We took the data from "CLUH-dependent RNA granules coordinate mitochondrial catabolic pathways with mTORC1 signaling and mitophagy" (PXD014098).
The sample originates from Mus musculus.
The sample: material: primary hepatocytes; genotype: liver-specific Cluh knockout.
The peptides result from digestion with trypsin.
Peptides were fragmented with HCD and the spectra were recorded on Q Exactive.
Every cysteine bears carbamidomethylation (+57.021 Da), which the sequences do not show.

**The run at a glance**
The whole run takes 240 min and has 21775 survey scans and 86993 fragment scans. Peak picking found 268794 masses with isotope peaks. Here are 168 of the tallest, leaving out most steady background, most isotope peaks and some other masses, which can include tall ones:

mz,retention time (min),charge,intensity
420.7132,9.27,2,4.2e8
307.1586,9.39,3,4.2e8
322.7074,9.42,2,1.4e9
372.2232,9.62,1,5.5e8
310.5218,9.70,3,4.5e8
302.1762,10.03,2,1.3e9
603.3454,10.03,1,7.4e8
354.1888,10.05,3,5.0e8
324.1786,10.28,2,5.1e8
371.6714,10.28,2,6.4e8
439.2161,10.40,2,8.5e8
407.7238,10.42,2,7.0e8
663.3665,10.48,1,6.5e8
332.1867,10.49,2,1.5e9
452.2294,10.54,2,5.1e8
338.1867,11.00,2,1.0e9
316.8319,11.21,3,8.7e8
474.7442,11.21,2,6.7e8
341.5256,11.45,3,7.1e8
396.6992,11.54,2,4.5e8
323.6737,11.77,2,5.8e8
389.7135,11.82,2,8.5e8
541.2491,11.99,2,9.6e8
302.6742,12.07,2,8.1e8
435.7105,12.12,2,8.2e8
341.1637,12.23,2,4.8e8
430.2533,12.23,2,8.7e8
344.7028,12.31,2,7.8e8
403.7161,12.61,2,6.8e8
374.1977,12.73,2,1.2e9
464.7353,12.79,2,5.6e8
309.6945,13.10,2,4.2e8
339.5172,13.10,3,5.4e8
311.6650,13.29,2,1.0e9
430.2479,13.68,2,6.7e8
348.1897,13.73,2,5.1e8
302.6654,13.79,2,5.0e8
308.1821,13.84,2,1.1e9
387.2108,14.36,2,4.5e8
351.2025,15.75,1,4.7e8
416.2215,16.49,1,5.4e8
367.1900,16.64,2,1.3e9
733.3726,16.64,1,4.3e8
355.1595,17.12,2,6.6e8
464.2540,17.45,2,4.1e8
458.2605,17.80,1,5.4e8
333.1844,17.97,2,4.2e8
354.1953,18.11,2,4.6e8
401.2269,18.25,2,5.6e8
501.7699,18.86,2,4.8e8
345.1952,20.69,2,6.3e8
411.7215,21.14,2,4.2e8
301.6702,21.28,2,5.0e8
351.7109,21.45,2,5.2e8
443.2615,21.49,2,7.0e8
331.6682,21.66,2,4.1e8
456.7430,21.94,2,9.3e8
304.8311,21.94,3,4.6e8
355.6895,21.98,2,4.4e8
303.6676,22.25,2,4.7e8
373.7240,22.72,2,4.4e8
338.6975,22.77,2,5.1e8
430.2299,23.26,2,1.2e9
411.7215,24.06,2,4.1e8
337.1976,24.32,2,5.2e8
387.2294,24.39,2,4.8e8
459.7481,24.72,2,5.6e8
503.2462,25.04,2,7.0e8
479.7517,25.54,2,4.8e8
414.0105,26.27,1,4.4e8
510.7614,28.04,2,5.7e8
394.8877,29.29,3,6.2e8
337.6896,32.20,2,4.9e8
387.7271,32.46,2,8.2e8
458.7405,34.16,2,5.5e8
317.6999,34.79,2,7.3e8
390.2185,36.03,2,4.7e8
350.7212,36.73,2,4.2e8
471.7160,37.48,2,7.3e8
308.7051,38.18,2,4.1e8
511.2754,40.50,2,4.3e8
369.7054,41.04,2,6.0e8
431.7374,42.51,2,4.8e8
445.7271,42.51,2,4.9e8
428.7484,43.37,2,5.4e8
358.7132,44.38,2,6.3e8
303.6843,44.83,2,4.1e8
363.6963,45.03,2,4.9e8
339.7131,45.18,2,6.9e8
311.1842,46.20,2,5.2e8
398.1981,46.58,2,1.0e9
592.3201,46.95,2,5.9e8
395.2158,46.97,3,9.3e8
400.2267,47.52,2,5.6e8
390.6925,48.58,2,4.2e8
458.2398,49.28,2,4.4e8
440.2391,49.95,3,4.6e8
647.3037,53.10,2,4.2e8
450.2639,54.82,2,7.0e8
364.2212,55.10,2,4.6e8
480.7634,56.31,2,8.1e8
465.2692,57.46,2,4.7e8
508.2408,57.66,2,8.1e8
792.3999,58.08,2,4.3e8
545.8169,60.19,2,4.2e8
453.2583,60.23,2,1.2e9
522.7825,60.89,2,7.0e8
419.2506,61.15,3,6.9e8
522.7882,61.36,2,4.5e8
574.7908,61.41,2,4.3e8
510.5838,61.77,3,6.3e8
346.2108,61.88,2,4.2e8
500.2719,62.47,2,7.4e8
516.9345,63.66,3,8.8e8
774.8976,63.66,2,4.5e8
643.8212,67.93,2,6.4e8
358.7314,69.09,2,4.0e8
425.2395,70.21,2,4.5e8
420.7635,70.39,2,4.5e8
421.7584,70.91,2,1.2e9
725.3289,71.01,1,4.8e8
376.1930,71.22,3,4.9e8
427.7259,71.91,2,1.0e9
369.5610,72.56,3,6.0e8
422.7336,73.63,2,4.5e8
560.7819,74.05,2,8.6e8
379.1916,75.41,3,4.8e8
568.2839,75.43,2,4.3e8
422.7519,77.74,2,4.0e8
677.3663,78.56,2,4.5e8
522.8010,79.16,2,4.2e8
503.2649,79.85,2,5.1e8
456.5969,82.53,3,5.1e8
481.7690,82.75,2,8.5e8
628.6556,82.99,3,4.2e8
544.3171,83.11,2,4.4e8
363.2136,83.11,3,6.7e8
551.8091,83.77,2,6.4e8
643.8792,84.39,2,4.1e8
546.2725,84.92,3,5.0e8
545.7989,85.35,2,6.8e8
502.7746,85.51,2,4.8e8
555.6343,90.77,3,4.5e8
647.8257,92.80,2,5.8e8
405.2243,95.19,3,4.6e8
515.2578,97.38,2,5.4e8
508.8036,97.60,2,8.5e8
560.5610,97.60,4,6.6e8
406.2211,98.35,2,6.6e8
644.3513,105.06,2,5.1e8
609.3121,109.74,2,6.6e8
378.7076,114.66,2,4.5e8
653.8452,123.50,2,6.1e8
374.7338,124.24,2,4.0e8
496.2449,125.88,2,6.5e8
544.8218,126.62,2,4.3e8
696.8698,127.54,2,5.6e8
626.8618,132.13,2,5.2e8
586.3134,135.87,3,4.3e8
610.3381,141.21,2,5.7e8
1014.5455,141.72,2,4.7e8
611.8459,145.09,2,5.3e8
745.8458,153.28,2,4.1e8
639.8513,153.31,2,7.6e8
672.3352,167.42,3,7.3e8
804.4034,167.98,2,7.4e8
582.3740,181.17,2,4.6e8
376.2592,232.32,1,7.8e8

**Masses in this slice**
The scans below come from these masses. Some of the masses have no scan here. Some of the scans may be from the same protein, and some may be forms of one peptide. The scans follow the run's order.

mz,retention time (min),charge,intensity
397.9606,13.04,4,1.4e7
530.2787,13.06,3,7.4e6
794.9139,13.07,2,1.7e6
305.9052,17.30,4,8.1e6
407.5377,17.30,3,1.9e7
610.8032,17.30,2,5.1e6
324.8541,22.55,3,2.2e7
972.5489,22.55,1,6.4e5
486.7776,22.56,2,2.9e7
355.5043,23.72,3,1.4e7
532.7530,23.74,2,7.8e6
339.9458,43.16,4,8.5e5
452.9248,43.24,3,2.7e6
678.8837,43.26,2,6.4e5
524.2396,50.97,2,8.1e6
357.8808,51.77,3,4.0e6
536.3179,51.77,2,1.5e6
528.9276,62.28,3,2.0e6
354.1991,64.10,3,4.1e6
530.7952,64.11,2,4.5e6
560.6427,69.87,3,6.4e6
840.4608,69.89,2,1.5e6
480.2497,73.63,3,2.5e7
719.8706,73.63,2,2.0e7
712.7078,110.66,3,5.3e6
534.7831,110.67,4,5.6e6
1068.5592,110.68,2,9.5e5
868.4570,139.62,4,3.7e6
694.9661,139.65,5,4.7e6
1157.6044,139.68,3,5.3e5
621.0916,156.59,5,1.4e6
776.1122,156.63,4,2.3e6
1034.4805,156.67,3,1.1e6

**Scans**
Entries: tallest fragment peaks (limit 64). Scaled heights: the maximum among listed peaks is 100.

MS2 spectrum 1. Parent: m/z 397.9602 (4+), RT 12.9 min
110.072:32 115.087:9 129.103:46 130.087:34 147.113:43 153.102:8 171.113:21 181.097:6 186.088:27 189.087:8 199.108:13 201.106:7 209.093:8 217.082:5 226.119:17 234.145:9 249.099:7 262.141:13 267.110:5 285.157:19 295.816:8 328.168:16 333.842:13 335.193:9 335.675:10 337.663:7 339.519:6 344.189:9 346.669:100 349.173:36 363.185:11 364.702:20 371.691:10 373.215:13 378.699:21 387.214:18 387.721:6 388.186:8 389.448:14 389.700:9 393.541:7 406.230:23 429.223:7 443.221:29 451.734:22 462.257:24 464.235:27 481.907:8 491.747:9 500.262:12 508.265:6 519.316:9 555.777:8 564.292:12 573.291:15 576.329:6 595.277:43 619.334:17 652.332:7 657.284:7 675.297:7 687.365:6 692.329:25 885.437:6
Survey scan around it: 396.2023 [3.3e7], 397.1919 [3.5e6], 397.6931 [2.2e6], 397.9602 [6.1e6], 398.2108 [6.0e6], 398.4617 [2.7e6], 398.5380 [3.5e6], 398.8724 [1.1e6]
Interpretation: KDRVHHEPQLSDK 0.99
Fragment matches: 110.072 -> imm. H, 129.103 -> y1-H2O, 130.087 -> y1-NH3, 147.113 -> y1, 226.119 -> b2-H2O, 262.141 -> y2, 333.842 -> b8³⁺, 335.675 -> y6-NH3²⁺, 344.189 -> y6²⁺, 349.173 -> y3, 378.699 -> b6-NH3²⁺, 387.214 -> b6²⁺, 443.221 -> b7-NH3²⁺, 451.734 -> b7²⁺, 462.257 -> y4, 491.747 -> b8-NH3²⁺, 500.262 -> b8²⁺, 508.265 -> int(DRVH), 555.777 -> b9-NH3²⁺, 564.292 -> b9²⁺, 573.291 -> y5-NH3, 619.334 -> b5-NH3, 687.365 -> y6, 885.437 -> b7-NH3

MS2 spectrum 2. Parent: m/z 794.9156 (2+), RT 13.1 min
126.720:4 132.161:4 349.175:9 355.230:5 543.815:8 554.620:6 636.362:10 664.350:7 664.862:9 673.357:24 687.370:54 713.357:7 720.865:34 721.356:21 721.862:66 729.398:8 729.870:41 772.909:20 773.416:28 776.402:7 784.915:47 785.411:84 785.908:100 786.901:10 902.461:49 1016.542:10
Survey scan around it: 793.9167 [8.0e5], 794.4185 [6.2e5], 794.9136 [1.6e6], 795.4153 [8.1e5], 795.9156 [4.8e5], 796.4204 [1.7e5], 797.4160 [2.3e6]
Interpretation: KDRVHHEPQLSDK 0.99
Fragment matches: 349.175 -> y3, 636.362 -> b5, 664.350 -> b11²⁺, 673.357 -> y11²⁺, 687.370 -> y6, 713.357 -> b12-NH3²⁺, 721.862 -> b12²⁺, 773.416 -> b6, 785.908 -> precursor-H2O²⁺, 902.461 -> b7

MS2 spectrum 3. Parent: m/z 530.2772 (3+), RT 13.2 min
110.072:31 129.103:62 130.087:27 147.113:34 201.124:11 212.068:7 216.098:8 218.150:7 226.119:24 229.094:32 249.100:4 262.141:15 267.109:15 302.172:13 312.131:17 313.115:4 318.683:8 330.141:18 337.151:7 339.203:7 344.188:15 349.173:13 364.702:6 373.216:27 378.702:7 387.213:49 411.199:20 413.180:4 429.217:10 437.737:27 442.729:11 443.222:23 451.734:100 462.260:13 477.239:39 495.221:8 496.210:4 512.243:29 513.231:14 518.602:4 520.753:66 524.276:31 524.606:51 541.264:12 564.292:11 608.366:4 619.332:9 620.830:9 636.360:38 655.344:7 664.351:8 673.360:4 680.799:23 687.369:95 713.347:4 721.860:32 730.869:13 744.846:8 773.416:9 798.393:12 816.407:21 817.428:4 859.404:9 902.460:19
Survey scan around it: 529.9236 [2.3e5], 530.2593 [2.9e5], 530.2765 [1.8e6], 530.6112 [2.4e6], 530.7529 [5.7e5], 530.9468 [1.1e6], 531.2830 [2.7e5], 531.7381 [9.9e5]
The same neutral mass as scan 1, in a different charge state and at about the same time. The peaks in common include scan 1's b7²⁺, b9²⁺, y1, y2, y3, y4, y6 and y6²⁺.
Interpretation: KDRVHHEPQLSDK 0.99
Fragment matches: 110.072 -> imm. H, 129.103 -> y1-H2O, 130.087 -> y1-NH3, 147.113 -> y1, 201.124 -> int(LS), 226.119 -> b2-H2O, 249.100 -> int(HE-H2O), 262.141 -> y2, 267.109 -> int(HE), 318.683 -> b5²⁺, 339.203 -> int(PQL), 344.188 -> y6²⁺, 349.173 -> y3, 378.702 -> b6-NH3²⁺, 387.213 -> b6²⁺, 442.729 -> b7-H2O²⁺, 443.222 -> b7-NH3²⁺, 451.734 -> b7²⁺, 462.260 -> y4, 477.239 -> y8²⁺, 524.276 -> precursor-H2O³⁺, 524.606 -> precursor-NH3³⁺, 541.264 -> int(PQLSD), 564.292 -> b9²⁺, 608.366 -> a5, 619.332 -> b5-NH3, 620.830 -> b10²⁺, 636.360 -> b5, 655.344 -> b11-H2O²⁺, 664.351 -> b11²⁺, 673.360 -> y11²⁺, 687.369 -> y6, 713.347 -> b12-NH3²⁺, 721.860 -> b12²⁺, 730.869 -> y12²⁺, 773.416 -> b6, 816.407 -> y7, 902.460 -> b7

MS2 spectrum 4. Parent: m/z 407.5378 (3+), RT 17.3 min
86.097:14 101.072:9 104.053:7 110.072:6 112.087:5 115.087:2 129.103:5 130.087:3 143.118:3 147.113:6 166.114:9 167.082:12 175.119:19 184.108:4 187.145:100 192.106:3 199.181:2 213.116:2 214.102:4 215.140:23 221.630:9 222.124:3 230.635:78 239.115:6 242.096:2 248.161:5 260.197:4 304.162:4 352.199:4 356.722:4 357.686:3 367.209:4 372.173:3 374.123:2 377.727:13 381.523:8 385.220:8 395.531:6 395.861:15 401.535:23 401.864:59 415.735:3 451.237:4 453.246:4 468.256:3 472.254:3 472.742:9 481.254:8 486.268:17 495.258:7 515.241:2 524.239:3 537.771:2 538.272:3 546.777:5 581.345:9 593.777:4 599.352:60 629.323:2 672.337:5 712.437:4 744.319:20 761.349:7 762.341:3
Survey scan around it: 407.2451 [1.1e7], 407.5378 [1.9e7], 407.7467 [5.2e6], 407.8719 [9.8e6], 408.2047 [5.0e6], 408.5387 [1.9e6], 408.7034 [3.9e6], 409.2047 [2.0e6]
Interpretation: QMMVRDERR 0.99
Fragment matches: 101.072 -> a1, 104.053 -> imm. M, 112.087 -> imm. R-NH3, 166.114 -> y2²⁺, 175.119 -> y1, 221.630 -> y3-H2O²⁺, 222.124 -> y3-NH3²⁺, 230.635 -> y3²⁺, 242.096 -> b2-H2O, 357.686 -> y5-NH3²⁺, 372.173 -> b6-H2O²⁺, 374.123 -> b3-NH3, 401.535 -> precursor-H2O³⁺, 401.864 -> precursor-NH3³⁺, 415.735 -> y6²⁺, 472.254 -> y7-H2O²⁺, 472.742 -> y7-NH3²⁺, 481.254 -> y7²⁺, 537.771 -> y8-H2O²⁺, 538.272 -> y8-H2O²⁺ iso1, 546.777 -> y8²⁺, 744.319 -> b6-NH3, 761.349 -> b6
Another precursor seems to contribute: TLITHTK/2 at m/z 407.24, with 147.113 -> y1, 215.140 -> b2, 248.161 -> y2, 385.220 -> y3, 486.268 -> y4, 599.352 -> y5, 712.437 -> y6

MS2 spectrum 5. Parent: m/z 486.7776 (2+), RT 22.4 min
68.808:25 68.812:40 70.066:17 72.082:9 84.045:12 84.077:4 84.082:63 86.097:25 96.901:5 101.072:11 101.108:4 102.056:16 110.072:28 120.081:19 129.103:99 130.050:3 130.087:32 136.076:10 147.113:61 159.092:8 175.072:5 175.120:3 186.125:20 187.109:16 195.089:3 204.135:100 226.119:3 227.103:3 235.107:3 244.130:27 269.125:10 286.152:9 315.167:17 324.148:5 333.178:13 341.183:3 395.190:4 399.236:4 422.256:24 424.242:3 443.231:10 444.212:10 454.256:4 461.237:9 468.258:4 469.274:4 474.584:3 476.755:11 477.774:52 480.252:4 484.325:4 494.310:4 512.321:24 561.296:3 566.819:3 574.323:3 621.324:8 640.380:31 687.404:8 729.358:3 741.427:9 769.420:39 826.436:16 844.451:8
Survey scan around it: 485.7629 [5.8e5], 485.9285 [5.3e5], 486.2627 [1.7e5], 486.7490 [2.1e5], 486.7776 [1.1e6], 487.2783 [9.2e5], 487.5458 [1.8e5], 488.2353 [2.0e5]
Interpretation: ERLIQEGK 0.99
Fragment matches: 84.045 -> imm. E-H2O, 84.082 -> imm. K-NH3, 86.097 -> imm. L/I, 101.072 -> imm. Q, 101.108 -> imm. K, 102.056 -> a1, 129.103 -> y1-H2O, 130.087 -> y1-NH3, 147.113 -> y1, 186.125 -> y2-H2O, 187.109 -> y2-NH3, 204.135 -> y2, 269.125 -> b2-NH3, 286.152 -> b2, 315.167 -> y3-H2O, 333.178 -> y3, 399.236 -> b3, 422.256 -> y7²⁺, 443.231 -> y4-H2O, 444.212 -> y4-NH3, 461.237 -> y4, 477.774 -> precursor-H2O²⁺, 484.325 -> a4, 494.310 -> b4-H2O, 512.321 -> b4, 574.323 -> y5, 640.380 -> b5, 687.404 -> y6, 741.427 -> a6, 769.420 -> b6, 826.436 -> b7

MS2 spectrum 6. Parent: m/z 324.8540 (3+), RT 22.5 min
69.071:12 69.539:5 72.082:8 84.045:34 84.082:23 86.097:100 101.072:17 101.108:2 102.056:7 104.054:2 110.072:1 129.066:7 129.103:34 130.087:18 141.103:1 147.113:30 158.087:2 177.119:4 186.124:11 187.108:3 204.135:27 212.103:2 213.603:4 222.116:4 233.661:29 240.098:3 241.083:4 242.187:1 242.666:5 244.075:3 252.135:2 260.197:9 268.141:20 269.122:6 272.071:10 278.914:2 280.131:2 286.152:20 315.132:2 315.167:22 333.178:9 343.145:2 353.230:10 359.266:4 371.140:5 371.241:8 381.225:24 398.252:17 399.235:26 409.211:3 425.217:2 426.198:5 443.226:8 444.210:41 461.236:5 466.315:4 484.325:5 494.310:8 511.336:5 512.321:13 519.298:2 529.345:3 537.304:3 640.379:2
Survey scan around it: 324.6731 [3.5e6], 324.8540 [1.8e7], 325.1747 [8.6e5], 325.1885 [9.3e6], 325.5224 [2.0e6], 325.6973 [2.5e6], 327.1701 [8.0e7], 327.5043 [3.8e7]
Same neutral mass as scan 5, in a different charge state and at about the same time. Recurring here: scan 5's b2, b3, b4, b5, y1, y2, y3 and y4.
Interpretation: ERLIQEGK 0.99
Fragment matches: 84.045 -> imm. E-H2O, 84.082 -> imm. K-NH3, 86.097 -> imm. L/I, 101.072 -> imm. Q, 101.108 -> imm. K, 102.056 -> a1, 129.103 -> y1-H2O, 130.087 -> y1-NH3, 147.113 -> y1, 158.087 -> y3-H2O²⁺, 186.124 -> y2-H2O, 187.108 -> y2-NH3, 204.135 -> y2, 222.116 -> y4-H2O²⁺, 268.141 -> b2-H2O, 269.122 -> b2-NH3, 286.152 -> b2, 315.132 -> int(QEG), 315.167 -> y3-H2O, 333.178 -> y3, 371.241 -> a3, 381.225 -> b3-H2O, 399.235 -> b3, 443.226 -> y4-H2O, 444.210 -> y4-NH3, 461.236 -> y4, 484.325 -> a4, 494.310 -> b4-H2O, 511.336 -> int(RLIQ), 512.321 -> b4, 640.379 -> b5

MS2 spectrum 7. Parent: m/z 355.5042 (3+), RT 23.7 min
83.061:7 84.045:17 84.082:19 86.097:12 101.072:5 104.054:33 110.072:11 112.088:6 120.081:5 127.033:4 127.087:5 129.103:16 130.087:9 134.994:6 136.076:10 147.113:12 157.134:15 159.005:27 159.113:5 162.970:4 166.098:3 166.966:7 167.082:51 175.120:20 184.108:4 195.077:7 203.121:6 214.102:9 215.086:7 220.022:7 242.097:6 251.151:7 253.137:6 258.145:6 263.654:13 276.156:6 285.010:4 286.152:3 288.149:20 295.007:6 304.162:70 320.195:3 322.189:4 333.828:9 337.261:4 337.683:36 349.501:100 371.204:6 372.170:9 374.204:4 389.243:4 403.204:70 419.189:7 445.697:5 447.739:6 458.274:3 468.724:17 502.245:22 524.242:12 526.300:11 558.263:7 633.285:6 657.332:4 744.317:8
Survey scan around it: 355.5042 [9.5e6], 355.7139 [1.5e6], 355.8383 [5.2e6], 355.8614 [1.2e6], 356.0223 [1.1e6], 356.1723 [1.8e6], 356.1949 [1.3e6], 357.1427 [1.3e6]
Compared with scan 4, this peptide measures about 156.10 Da lighter. The peaks in common include that scan's y1. Moved by the same mass, divided by the ion's charge: scan 4's y6²⁺ to 337.683 (y5²⁺ here), y7²⁺ to 403.204 (y6²⁺ here), y8²⁺ to 468.724 (y7²⁺ here).
Interpretation: QMMVRDER 0.99
Fragment matches: 84.045 -> imm. E-H2O, 101.072 -> a1, 104.054 -> imm. M, 112.088 -> imm. R-NH3, 175.120 -> y1, 242.097 -> b2-H2O, 286.152 -> y2-H2O, 288.149 -> y4²⁺, 304.162 -> y2, 337.683 -> y5²⁺, 349.501 -> precursor-H2O³⁺, 371.204 -> int(VRD), 372.170 -> b6-H2O²⁺, 403.204 -> y6²⁺, 419.189 -> y3, 445.697 -> b7²⁺, 468.724 -> y7²⁺, 502.245 -> int(MVRD), 558.263 -> y4-NH3, 657.332 -> y5-NH3, 744.317 -> b6-NH3

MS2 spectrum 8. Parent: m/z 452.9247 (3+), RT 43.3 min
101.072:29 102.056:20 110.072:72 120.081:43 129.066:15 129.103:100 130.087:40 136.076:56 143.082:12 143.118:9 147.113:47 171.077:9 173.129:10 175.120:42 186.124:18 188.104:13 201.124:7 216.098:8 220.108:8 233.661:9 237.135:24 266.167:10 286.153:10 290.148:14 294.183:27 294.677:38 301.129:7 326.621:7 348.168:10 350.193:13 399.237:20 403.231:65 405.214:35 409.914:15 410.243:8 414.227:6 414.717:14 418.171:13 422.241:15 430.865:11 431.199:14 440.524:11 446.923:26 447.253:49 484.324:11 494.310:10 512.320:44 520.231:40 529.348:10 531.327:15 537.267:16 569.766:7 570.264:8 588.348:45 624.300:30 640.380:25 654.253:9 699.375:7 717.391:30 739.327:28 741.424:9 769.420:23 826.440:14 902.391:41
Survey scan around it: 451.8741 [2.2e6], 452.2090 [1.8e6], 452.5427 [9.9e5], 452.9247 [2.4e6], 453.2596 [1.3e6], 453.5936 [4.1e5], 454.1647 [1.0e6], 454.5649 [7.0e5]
Against scan 5, the neutral mass is about 384.21 Da heavier. The peaks in common include that scan's b2, b3, b4, b5, b6 and b7. Shifted by that mass: that scan's y1 to 531.327 (y4 here), y2 to 588.348 (y5 here), y3 to 717.391 (y6 here).
Interpretation: ERLIQEGKLDR 0.99
Fragment matches: 101.072 -> imm. Q, 102.056 -> a1, 175.120 -> y1, 266.167 -> y4²⁺, 286.153 -> b2, 290.148 -> y2, 294.677 -> y5²⁺, 350.193 -> y6-H2O²⁺, 399.237 -> b3, 403.231 -> y3, 405.214 -> b7-NH3²⁺, 409.914 -> y10³⁺, 414.227 -> y7-H2O²⁺, 414.717 -> y7-NH3²⁺, 446.923 -> precursor-H2O³⁺, 447.253 -> precursor-NH3³⁺, 484.324 -> a4, 494.310 -> b4-H2O, 512.320 -> b4, 531.327 -> y4, 588.348 -> y5, 640.380 -> b5, 699.375 -> y6-H2O, 717.391 -> y6, 741.424 -> a6, 769.420 -> b6, 826.440 -> b7

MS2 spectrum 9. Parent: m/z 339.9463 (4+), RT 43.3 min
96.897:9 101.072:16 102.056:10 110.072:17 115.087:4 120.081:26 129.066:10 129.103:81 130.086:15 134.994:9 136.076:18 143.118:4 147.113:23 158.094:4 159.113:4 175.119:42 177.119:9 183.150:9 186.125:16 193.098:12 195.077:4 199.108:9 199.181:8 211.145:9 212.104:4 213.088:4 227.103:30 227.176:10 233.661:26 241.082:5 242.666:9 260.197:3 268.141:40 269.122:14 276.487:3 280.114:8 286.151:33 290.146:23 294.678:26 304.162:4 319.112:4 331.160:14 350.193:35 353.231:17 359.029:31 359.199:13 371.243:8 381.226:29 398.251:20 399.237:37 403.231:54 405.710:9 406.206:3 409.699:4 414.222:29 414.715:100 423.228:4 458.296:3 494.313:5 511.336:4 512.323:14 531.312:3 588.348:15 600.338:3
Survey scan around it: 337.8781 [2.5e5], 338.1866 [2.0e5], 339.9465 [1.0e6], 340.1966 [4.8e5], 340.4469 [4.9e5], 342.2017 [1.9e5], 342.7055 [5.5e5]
The same neutral mass as scan 8, in a different charge state and at about the same time. Recurring here: that scan's b2, b3, b4, y1, y2, y3, y5 and y5²⁺.
Interpretation: ERLIQEGKLDR 0.99
Fragment matches: 101.072 -> imm. Q, 102.056 -> a1, 158.094 -> y1-NH3, 175.119 -> y1, 186.125 -> int(GK), 199.181 -> int(LI-CO), 227.176 -> int(LI), 268.141 -> b2-H2O, 269.122 -> b2-NH3, 286.151 -> b2, 290.146 -> y2, 294.678 -> y5²⁺, 350.193 -> y6-H2O²⁺, 359.199 -> y6²⁺, 371.243 -> a3, 381.226 -> b3-H2O, 399.237 -> b3, 403.231 -> y3, 414.222 -> y7-H2O²⁺, 414.715 -> y7-NH3²⁺, 423.228 -> y7²⁺, 494.313 -> b4-H2O, 511.336 -> int(RLIQ), 512.323 -> b4, 588.348 -> y5

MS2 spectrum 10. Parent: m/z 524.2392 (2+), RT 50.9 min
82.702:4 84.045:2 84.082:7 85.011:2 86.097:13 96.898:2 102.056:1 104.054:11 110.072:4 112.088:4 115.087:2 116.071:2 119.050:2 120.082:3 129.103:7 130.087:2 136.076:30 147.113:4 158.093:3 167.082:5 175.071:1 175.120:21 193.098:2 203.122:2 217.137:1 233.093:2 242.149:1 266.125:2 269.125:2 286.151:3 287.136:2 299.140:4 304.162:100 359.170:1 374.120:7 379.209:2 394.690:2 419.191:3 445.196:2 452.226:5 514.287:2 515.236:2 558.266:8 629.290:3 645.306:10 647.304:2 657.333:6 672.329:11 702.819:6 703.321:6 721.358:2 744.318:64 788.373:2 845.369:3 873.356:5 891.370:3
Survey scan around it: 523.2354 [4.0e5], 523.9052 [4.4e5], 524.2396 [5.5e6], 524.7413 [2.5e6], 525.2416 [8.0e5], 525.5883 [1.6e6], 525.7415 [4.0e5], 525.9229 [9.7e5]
Compared with scan 7, this peptide measures about 17.03 Da lighter. Recurring here: scan 7's y1, y2 and y3.
Interpretation: (pyro)-QMMVRDER 0.95
Fragment matches: 84.045 -> a1, 102.056 -> imm. E, 104.054 -> imm. M, 112.088 -> imm. R-NH3, 158.093 -> y1-NH3, 175.120 -> y1, 286.151 -> y2-H2O, 287.136 -> y2-NH3, 304.162 -> y2, 374.120 -> b3, 394.690 -> y6-NH3²⁺, 419.191 -> y3, 515.236 -> precursor-H2O²⁺, 558.266 -> y4-NH3, 629.290 -> b5, 657.333 -> y5-NH3, 744.318 -> b6, 788.373 -> y6-NH3, 845.369 -> a7, 873.356 -> b7

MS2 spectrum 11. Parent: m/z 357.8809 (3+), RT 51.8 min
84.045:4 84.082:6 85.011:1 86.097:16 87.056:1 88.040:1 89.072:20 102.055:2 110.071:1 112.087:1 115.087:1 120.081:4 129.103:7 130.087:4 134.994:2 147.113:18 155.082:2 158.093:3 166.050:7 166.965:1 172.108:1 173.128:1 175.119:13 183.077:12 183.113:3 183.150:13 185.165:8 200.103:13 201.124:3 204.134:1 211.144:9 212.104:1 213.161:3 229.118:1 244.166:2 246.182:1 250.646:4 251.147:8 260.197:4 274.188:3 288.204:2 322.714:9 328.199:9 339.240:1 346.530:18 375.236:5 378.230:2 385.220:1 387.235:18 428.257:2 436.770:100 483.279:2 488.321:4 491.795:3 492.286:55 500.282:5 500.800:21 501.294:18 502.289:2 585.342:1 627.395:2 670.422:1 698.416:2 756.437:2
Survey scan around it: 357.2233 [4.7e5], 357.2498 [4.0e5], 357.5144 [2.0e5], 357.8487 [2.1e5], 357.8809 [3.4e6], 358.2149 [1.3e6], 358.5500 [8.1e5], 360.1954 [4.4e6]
Interpretation: AQVERLSIR 0.99
Fragment matches: 84.045 -> imm. E-H2O, 86.097 -> imm. L/I, 102.055 -> imm. E, 112.087 -> imm. R-NH3, 158.093 -> y1-NH3, 172.108 -> a2, 173.128 -> int(LS-CO), 175.119 -> y1, 183.077 -> b2-NH3, 183.113 -> int(LS-H2O), 200.103 -> b2, 201.124 -> int(LS), 229.118 -> int(VE), 288.204 -> y2, 322.714 -> y5²⁺, 375.236 -> y3, 378.230 -> y6-H2O²⁺, 385.220 -> int(VER), 387.235 -> y6²⁺, 428.257 -> y7-NH3²⁺, 436.770 -> y7²⁺, 488.321 -> y4, 491.795 -> y8-H2O²⁺, 492.286 -> y8-NH3²⁺, 500.800 -> y8²⁺, 627.395 -> y5-NH3, 756.437 -> y6-NH3

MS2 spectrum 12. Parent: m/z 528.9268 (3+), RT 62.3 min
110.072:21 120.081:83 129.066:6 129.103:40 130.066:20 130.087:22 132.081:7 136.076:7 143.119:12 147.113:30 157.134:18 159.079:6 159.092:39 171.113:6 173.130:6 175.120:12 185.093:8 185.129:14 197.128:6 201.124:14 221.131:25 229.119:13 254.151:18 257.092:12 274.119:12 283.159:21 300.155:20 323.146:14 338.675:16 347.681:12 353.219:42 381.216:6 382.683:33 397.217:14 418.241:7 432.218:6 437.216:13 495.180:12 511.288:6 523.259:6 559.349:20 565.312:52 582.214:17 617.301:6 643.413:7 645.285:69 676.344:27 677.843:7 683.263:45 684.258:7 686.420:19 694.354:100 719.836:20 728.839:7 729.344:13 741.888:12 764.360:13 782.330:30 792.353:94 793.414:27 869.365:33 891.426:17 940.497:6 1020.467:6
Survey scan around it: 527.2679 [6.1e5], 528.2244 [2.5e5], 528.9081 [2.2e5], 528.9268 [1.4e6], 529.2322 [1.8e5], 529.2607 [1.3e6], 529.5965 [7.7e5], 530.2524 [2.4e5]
Interpretation: TEREQ(deam)FVEFRDK 0.98
Fragment matches: 120.081 -> imm. F, 129.103 -> y1-H2O, 130.087 -> y1-NH3, 147.113 -> y1, 201.124 -> int(VE-CO), 229.119 -> int(VE), 283.159 -> y4²⁺, 323.146 -> b5²⁺, 338.675 -> y5-H2O²⁺, 347.681 -> y5²⁺, 397.217 -> y6²⁺, 418.241 -> y3, 523.259 -> precursor-NH3³⁺, 565.312 -> y4, 645.285 -> b5, 676.344 -> y5-H2O, 677.843 -> y10²⁺, 694.354 -> y5, 719.836 -> b11²⁺, 764.360 -> a6, 792.353 -> b6, 793.414 -> y6, 891.426 -> b7, 940.497 -> y7, 1020.467 -> b8

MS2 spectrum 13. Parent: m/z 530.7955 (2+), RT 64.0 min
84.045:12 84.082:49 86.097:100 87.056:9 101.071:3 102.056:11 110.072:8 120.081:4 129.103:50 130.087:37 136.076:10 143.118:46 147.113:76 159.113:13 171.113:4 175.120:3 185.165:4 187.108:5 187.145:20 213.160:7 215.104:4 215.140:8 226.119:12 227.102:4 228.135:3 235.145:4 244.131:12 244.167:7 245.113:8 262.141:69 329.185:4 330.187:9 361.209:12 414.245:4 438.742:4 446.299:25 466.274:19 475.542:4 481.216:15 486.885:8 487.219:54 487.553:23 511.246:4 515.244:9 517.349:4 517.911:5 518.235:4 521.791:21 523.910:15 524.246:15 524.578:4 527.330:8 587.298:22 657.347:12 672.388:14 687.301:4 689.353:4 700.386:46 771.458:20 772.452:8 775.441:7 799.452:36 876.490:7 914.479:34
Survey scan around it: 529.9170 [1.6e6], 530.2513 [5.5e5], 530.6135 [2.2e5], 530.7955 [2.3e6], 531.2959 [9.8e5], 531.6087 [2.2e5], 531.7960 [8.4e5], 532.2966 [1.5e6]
Interpretation: ERLGMIVDK 0.99
Fragment matches: 84.045 -> imm. E-H2O, 84.082 -> imm. K-NH3, 86.097 -> imm. L/I, 102.056 -> a1, 129.103 -> y1-H2O, 130.087 -> y1-NH3, 143.118 -> int(LG-CO), 147.113 -> y1, 171.113 -> int(LG), 185.165 -> int(IV-CO), 187.108 -> int(VD-CO), 213.160 -> int(IV), 215.104 -> int(VD), 244.131 -> y2-H2O, 245.113 -> y2-NH3, 262.141 -> y2, 361.209 -> y3, 466.274 -> y8²⁺, 521.791 -> precursor-H2O²⁺, 587.298 -> b5, 672.388 -> a6, 700.386 -> b6, 771.458 -> a7, 775.441 -> y7, 799.452 -> b7, 914.479 -> b8

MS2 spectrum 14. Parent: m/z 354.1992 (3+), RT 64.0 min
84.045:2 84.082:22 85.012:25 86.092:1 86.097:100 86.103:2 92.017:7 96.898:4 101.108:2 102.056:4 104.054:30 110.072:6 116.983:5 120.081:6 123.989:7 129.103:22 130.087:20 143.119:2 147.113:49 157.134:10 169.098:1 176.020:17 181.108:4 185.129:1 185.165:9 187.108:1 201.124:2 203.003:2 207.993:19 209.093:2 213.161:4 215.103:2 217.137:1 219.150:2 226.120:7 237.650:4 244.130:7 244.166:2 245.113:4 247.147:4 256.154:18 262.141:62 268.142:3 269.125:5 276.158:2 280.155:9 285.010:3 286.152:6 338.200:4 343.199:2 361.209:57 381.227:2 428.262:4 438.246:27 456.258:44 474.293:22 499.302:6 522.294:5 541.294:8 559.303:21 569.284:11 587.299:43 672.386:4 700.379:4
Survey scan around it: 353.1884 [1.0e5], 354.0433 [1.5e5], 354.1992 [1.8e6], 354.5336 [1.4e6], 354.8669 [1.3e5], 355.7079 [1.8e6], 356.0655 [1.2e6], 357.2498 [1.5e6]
Same neutral mass as scan 13, in a different charge state and at about the same time. The peaks in common include that scan's b5, b6, y1, y2 and y3.
Interpretation: ERLGMIVDK 0.99
Fragment matches: 84.045 -> imm. E-H2O, 84.082 -> imm. K-NH3, 86.097 -> imm. L/I, 101.108 -> imm. K, 102.056 -> a1, 104.054 -> imm. M, 129.103 -> y1-H2O, 130.087 -> y1-NH3, 147.113 -> y1, 181.108 -> y3²⁺, 185.165 -> int(IV-CO), 187.108 -> int(VD-CO), 213.161 -> int(IV), 215.103 -> int(VD), 237.650 -> y4²⁺, 244.130 -> y2-H2O, 245.113 -> y2-NH3, 262.141 -> y2, 268.142 -> b2-H2O, 269.125 -> b2-NH3, 286.152 -> b2, 343.199 -> y3-H2O, 361.209 -> y3, 381.227 -> b3-H2O, 428.262 -> a4, 438.246 -> b4-H2O, 456.258 -> b4, 474.293 -> y4, 559.303 -> a5, 569.284 -> b5-H2O, 587.299 -> b5, 672.386 -> a6, 700.379 -> b6

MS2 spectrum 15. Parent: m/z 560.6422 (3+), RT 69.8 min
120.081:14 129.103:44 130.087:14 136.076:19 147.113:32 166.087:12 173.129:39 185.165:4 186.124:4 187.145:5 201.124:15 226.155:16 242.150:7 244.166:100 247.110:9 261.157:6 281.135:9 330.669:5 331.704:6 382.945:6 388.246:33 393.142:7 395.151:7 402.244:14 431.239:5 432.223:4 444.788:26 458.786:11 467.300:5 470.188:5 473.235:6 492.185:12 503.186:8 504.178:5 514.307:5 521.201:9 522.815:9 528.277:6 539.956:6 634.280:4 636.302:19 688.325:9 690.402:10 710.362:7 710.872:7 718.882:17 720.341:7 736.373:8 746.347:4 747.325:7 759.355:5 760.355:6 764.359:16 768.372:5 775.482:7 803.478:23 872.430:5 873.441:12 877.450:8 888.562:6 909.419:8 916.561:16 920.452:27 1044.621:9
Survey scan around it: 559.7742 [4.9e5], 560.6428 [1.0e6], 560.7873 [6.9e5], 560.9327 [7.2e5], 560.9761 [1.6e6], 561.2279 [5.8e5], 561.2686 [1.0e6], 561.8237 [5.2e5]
Interpretation: LKREYLLQYNDPK 0.99
Fragment matches: 129.103 -> y1-H2O, 130.087 -> y1-NH3, 136.076 -> imm. Y, 147.113 -> y1, 226.155 -> y2-H2O, 242.150 -> int(LQ), 244.166 -> y2, 393.142 -> int(YND), 402.244 -> b6²⁺, 458.786 -> b7²⁺, 473.235 -> y4, 514.307 -> b8-NH3²⁺, 521.201 -> int(QYND), 522.815 -> b8²⁺, 636.302 -> y5, 690.402 -> b5, 710.362 -> b11-NH3²⁺, 710.872 -> y11-H2O²⁺, 718.882 -> b11²⁺, 746.347 -> y6-H2O, 747.325 -> y6-NH3, 764.359 -> y6, 775.482 -> a6, 803.478 -> b6, 877.450 -> y7, 888.562 -> a7, 916.561 -> b7, 1044.621 -> b8

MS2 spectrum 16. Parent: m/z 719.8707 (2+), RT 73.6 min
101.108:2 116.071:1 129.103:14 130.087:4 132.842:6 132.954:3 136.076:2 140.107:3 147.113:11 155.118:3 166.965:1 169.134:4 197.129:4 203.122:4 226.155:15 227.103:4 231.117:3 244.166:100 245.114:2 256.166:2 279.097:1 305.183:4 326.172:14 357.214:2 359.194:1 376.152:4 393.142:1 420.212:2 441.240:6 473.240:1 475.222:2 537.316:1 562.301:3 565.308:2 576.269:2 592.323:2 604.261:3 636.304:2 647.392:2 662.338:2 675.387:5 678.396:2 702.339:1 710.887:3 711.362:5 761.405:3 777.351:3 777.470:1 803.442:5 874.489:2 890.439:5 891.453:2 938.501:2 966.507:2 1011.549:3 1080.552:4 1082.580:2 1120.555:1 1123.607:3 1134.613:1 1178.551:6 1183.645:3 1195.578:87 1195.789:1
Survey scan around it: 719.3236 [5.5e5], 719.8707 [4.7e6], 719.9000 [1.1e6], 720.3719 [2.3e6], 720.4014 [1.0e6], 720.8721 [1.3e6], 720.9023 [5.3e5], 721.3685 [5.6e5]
Compared with scan 15, the neutral mass is about 241.18 Da lighter. The peaks in common include scan 15's y1, y2, y4 and y5. Shifted by that mass: that scan's b6 to 562.301 (b4 here), b7 to 675.387 (b5 here), b8 to 803.442 (b6 here).
Interpretation: REYLLQYNDPK 0.99
Fragment matches: 101.108 -> imm. K, 129.103 -> y1-H2O, 130.087 -> y1-NH3, 136.076 -> imm. Y, 147.113 -> y1, 226.155 -> y2-H2O, 244.166 -> y2, 359.194 -> y3, 393.142 -> int(YND), 473.240 -> y4, 562.301 -> b4, 636.304 -> y5, 647.392 -> a5, 675.387 -> b5, 711.362 -> precursor-NH3²⁺, 803.442 -> b6, 966.507 -> b7, 1080.552 -> b8, 1178.551 -> b9-NH3, 1195.578 -> b9

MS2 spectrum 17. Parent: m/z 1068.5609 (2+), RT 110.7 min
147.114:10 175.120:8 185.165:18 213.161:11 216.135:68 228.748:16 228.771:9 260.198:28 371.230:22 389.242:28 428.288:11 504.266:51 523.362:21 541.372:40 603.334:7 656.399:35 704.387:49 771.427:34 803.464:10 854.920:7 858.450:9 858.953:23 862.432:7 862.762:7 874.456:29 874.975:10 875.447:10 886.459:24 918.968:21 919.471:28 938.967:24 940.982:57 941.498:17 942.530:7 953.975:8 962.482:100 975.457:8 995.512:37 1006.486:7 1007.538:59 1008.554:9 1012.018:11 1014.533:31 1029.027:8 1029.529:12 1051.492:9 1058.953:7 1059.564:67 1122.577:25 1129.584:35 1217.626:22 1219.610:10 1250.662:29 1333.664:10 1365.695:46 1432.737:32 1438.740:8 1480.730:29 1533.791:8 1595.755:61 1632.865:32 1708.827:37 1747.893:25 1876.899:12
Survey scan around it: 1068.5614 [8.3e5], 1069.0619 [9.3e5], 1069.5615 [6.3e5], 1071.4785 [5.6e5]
Interpretation: IVSKIDDDKDGFVTVDELK 0.99
Fragment matches: 147.114 -> y1, 185.165 -> a2, 213.161 -> b2, 216.135 -> int(SK), 260.198 -> y2, 371.230 -> y3-H2O, 389.242 -> y3, 428.288 -> b4, 504.266 -> y4, 523.362 -> b5-H2O, 541.372 -> b5, 603.334 -> y5, 656.399 -> b6, 704.387 -> y6, 771.427 -> b7, 803.464 -> y7, 854.920 -> y15²⁺, 874.456 -> b16²⁺, 886.459 -> b8, 918.968 -> y16²⁺, 919.471 -> y16²⁺ iso1, 938.967 -> b17²⁺, 953.975 -> y17-NH3²⁺, 962.482 -> y17²⁺, 995.512 -> b18²⁺, 1007.538 -> y9, 1012.018 -> y18²⁺, 1014.533 -> b9, 1059.564 -> precursor-H2O²⁺, 1122.577 -> y10, 1129.584 -> b10, 1250.662 -> y11, 1333.664 -> b12, 1365.695 -> y12, 1432.737 -> b13, 1480.730 -> y13, 1533.791 -> b14, 1595.755 -> y14, 1632.865 -> b15, 1708.827 -> y15, 1747.893 -> b16, 1876.899 -> b17

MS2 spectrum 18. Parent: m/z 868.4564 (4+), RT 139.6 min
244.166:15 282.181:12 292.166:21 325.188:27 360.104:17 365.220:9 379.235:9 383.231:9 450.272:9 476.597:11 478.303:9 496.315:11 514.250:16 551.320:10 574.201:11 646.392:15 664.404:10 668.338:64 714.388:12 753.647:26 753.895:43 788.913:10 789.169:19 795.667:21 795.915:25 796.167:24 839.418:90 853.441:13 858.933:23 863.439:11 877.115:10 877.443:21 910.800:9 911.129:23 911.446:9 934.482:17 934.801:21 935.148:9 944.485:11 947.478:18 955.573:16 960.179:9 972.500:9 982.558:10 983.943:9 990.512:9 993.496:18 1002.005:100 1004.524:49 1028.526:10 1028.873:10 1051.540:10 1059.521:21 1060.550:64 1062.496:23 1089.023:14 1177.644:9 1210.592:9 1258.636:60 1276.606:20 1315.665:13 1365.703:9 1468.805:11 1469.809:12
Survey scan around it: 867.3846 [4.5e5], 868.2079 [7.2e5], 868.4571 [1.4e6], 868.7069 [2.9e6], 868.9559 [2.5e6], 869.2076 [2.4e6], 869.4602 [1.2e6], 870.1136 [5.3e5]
Interpretation: YKPAPLATLPSTLDPAEYDVSPETRRAQVER 0.90
Fragment matches: 282.181 -> int(APL), 292.166 -> b2, 379.235 -> int(PAPL), 383.231 -> int(PLAT), 450.272 -> int(PAPLA), 476.597 -> y12³⁺, 496.315 -> int(PLATL), 514.250 -> int(PSTLD), 551.320 -> int(PAPLAT), 668.338 -> y17³⁺, 714.388 -> y12²⁺, 795.667 -> y29⁴⁺, 795.915 -> y29⁴⁺ iso1, 796.167 -> y29⁴⁺ iso2, 839.418 -> y22³⁺, 853.441 -> y14²⁺, 877.115 -> y23³⁺, 877.443 -> y23³⁺ iso1, 910.800 -> y24³⁺, 911.129 -> y24³⁺ iso1, 934.482 -> y25³⁺, 944.485 -> y16-H2O²⁺, 955.573 -> b9, 993.496 -> y17-NH3²⁺, 1002.005 -> y17²⁺, 1004.524 -> y27³⁺, 1059.521 -> y18²⁺, 1060.550 -> y29³⁺, 1258.636 -> y22²⁺, 1365.703 -> y24²⁺, 1468.805 -> b14, 1469.809 -> b14 iso1

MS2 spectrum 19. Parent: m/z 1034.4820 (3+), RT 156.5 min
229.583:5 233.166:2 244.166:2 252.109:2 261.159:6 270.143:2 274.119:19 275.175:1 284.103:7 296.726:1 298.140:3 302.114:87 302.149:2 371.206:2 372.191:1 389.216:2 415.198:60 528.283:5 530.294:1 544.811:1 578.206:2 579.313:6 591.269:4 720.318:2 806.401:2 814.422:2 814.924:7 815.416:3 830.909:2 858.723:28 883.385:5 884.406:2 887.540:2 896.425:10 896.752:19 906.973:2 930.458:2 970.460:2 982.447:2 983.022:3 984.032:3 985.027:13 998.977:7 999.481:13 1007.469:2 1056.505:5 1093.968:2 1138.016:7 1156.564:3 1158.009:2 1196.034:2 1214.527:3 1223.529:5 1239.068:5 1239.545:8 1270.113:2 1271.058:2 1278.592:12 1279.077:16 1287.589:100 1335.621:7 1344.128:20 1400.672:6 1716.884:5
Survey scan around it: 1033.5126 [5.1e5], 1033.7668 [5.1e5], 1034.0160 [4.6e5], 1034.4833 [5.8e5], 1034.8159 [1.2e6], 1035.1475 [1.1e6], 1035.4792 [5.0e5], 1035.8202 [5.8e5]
Interpretation: DWILPSDYDHAEAEARHLVYESDQNK 0.99
Fragment matches: 261.159 -> y2, 274.119 -> a2, 284.103 -> b2-H2O, 302.114 -> b2, 371.206 -> y3-H2O, 372.191 -> y3-NH3, 389.216 -> y3, 415.198 -> b3, 528.283 -> b4, 591.269 -> y5, 720.318 -> y6, 883.385 -> y7, 896.425 -> y23³⁺, 896.752 -> y23³⁺ iso1, 930.458 -> y16²⁺, 982.447 -> y8, 998.977 -> y17²⁺, 999.481 -> y17²⁺ iso1, 1056.505 -> y18²⁺, 1138.016 -> y19²⁺, 1239.068 -> y21²⁺, 1278.592 -> y22-H2O²⁺, 1279.077 -> y22-NH3²⁺, 1287.589 -> y22²⁺, 1335.621 -> y23-NH3²⁺, 1344.128 -> y23²⁺, 1400.672 -> y24²⁺

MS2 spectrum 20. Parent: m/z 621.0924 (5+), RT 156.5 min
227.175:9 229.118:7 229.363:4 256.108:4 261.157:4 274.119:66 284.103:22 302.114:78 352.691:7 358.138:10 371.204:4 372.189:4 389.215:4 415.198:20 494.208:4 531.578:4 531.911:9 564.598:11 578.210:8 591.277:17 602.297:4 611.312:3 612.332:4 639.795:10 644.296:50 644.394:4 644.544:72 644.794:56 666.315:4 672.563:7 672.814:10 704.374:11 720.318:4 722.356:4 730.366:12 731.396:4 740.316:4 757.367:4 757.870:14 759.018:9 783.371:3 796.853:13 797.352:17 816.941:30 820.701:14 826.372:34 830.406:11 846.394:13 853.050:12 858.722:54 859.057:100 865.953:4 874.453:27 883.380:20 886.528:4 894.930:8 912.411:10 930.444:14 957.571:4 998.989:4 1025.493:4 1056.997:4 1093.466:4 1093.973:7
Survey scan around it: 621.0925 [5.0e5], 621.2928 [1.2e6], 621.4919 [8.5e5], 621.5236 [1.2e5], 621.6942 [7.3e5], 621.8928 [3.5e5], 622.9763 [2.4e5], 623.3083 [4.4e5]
Same neutral mass as scan 19, in a different charge state and at about the same time. Recurring here: that scan's b2, b3, y2, y3, y5, y6, y7 and y16²⁺.
Interpretation: DWILPSDYDHAEAEARHLVYESDQNK 0.99
Fragment matches: 227.175 -> int(IL), 261.157 -> y2, 274.119 -> a2, 284.103 -> b2-H2O, 302.114 -> b2, 358.138 -> int(DQN), 371.204 -> y3-H2O, 372.189 -> y3-NH3, 389.215 -> y3, 415.198 -> b3, 578.210 -> int(PSDYD), 591.277 -> y5, 666.315 -> y17³⁺, 720.318 -> y6, 730.366 -> y12²⁺, 759.018 -> y19³⁺, 826.372 -> y21³⁺, 830.406 -> y14²⁺, 858.722 -> y22³⁺, 859.057 -> y22³⁺ iso1, 883.380 -> y7, 894.930 -> y15²⁺, 930.444 -> y16²⁺

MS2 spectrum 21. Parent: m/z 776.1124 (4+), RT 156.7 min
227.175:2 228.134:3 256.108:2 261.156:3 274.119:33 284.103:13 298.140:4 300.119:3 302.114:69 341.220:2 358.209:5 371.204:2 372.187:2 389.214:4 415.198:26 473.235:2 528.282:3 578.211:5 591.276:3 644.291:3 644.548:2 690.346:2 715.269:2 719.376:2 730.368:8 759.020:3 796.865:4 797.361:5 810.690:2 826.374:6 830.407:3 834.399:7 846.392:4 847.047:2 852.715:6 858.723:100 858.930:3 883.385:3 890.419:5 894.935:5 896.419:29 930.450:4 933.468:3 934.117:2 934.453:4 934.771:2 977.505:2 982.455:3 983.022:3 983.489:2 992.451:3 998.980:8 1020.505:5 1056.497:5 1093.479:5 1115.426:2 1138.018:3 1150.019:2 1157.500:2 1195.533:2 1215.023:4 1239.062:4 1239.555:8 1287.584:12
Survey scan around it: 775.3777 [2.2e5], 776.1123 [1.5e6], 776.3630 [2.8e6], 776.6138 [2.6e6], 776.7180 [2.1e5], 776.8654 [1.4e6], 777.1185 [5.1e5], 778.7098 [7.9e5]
The same neutral mass as scan 19, in a different charge state and at about the same time. Shared peaks include scan 19's y8, y16²⁺, y17²⁺, y18²⁺, y19²⁺, y21²⁺, y22²⁺ and y23³⁺.
Interpretation: DWILPSDYDHAEAEARHLVYESDQNK 0.99
Fragment matches: 227.175 -> int(IL), 261.156 -> y2, 274.119 -> a2, 284.103 -> b2-H2O, 300.119 -> int(PSD), 302.114 -> b2, 371.204 -> y3-H2O, 372.187 -> y3-NH3, 389.214 -> y3, 415.198 -> b3, 528.282 -> b4, 578.211 -> int(PSDYD), 591.276 -> y5, 715.269 -> int(PSDYDH), 730.368 -> y12²⁺, 759.020 -> y19³⁺, 797.361 -> y20³⁺, 826.374 -> y21³⁺, 830.407 -> y14²⁺, 858.723 -> y22³⁺, 883.385 -> y7, 894.935 -> y15²⁺, 896.419 -> y23³⁺, 930.450 -> y16²⁺, 934.117 -> y24³⁺, 934.453 -> y24³⁺ iso1, 982.455 -> y8, 998.980 -> y17²⁺, 1056.497 -> y18²⁺, 1138.018 -> y19²⁺, 1195.533 -> y20²⁺, 1239.062 -> y21²⁺, 1239.555 -> y21²⁺ iso1, 1287.584 -> y22²⁺

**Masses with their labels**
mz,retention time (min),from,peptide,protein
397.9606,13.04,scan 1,KDRVHHEPQLSDK,Calu
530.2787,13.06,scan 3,KDRVHHEPQLSDK,Calu
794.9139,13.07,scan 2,KDRVHHEPQLSDK,Calu
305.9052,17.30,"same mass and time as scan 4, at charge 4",QMMVRDERR,Calu
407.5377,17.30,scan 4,QMMVRDERR,Calu
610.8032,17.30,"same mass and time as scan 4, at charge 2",QMMVRDERR,Calu
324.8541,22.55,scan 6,ERLIQEGK,Ndufb4
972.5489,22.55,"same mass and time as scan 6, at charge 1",ERLIQEGK,Ndufb4
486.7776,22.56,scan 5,ERLIQEGK,Ndufb4
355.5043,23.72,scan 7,QMMVRDER,Calu
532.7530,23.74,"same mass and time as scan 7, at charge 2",QMMVRDER,Calu
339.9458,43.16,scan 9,ERLIQEGKLDR,Ndufb4
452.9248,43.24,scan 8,ERLIQEGKLDR,Ndufb4
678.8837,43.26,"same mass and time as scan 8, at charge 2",ERLIQEGKLDR,Ndufb4
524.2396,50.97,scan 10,(pyro)-QMMVRDER,Calu
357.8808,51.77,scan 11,AQVERLSIR,Ndufb4
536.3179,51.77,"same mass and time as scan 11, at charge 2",AQVERLSIR,Ndufb4
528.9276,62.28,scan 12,TEREQ(deam)FVEFRDK,Calu
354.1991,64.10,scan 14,ERLGMIVDK,a variant or close relative of Calu
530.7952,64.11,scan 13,ERLGMIVDK,a variant or close relative of Calu
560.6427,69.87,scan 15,LKREYLLQYNDPK,Ndufb4
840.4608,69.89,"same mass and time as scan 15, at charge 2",LKREYLLQYNDPK,Ndufb4
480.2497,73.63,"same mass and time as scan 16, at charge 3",REYLLQYNDPK,Ndufb4
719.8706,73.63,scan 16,REYLLQYNDPK,Ndufb4
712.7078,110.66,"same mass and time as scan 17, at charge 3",IVSKIDDDKDGFVTVDELK,Calu
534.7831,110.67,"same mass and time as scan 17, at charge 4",IVSKIDDDKDGFVTVDELK,Calu
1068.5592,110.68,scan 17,IVSKIDDDKDGFVTVDELK,Calu
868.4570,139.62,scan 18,YKPAPLATLPSTLDPAEYDVSPETRRAQVER,Ndufb4
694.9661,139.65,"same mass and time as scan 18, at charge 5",YKPAPLATLPSTLDPAEYDVSPETRRAQVER,Ndufb4
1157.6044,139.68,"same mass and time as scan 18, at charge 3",YKPAPLATLPSTLDPAEYDVSPETRRAQVER,Ndufb4
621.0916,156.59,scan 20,DWILPSDYDHAEAEARHLVYESDQNK,Calu
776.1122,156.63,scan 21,DWILPSDYDHAEAEARHLVYESDQNK,Calu
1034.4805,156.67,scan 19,DWILPSDYDHAEAEARHLVYESDQNK,Calu

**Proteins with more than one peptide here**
- Scans 1, 2, 3, 4, 7, 10, 12, 13, 14, 17, 19, 20 and 21: 7 peptides of Calumenin (Calu, O35887) or of its close relatives.
- Scans 5, 6, 8, 9, 11, 15, 16 and 18: 6 peptides of NADH dehydrogenase [ubiquinone] 1 beta subcomplex subunit 4 (Ndufb4, Q9CQC7). These scans cover residues 6-40, 43-55 and 113-123 of its 129 residues.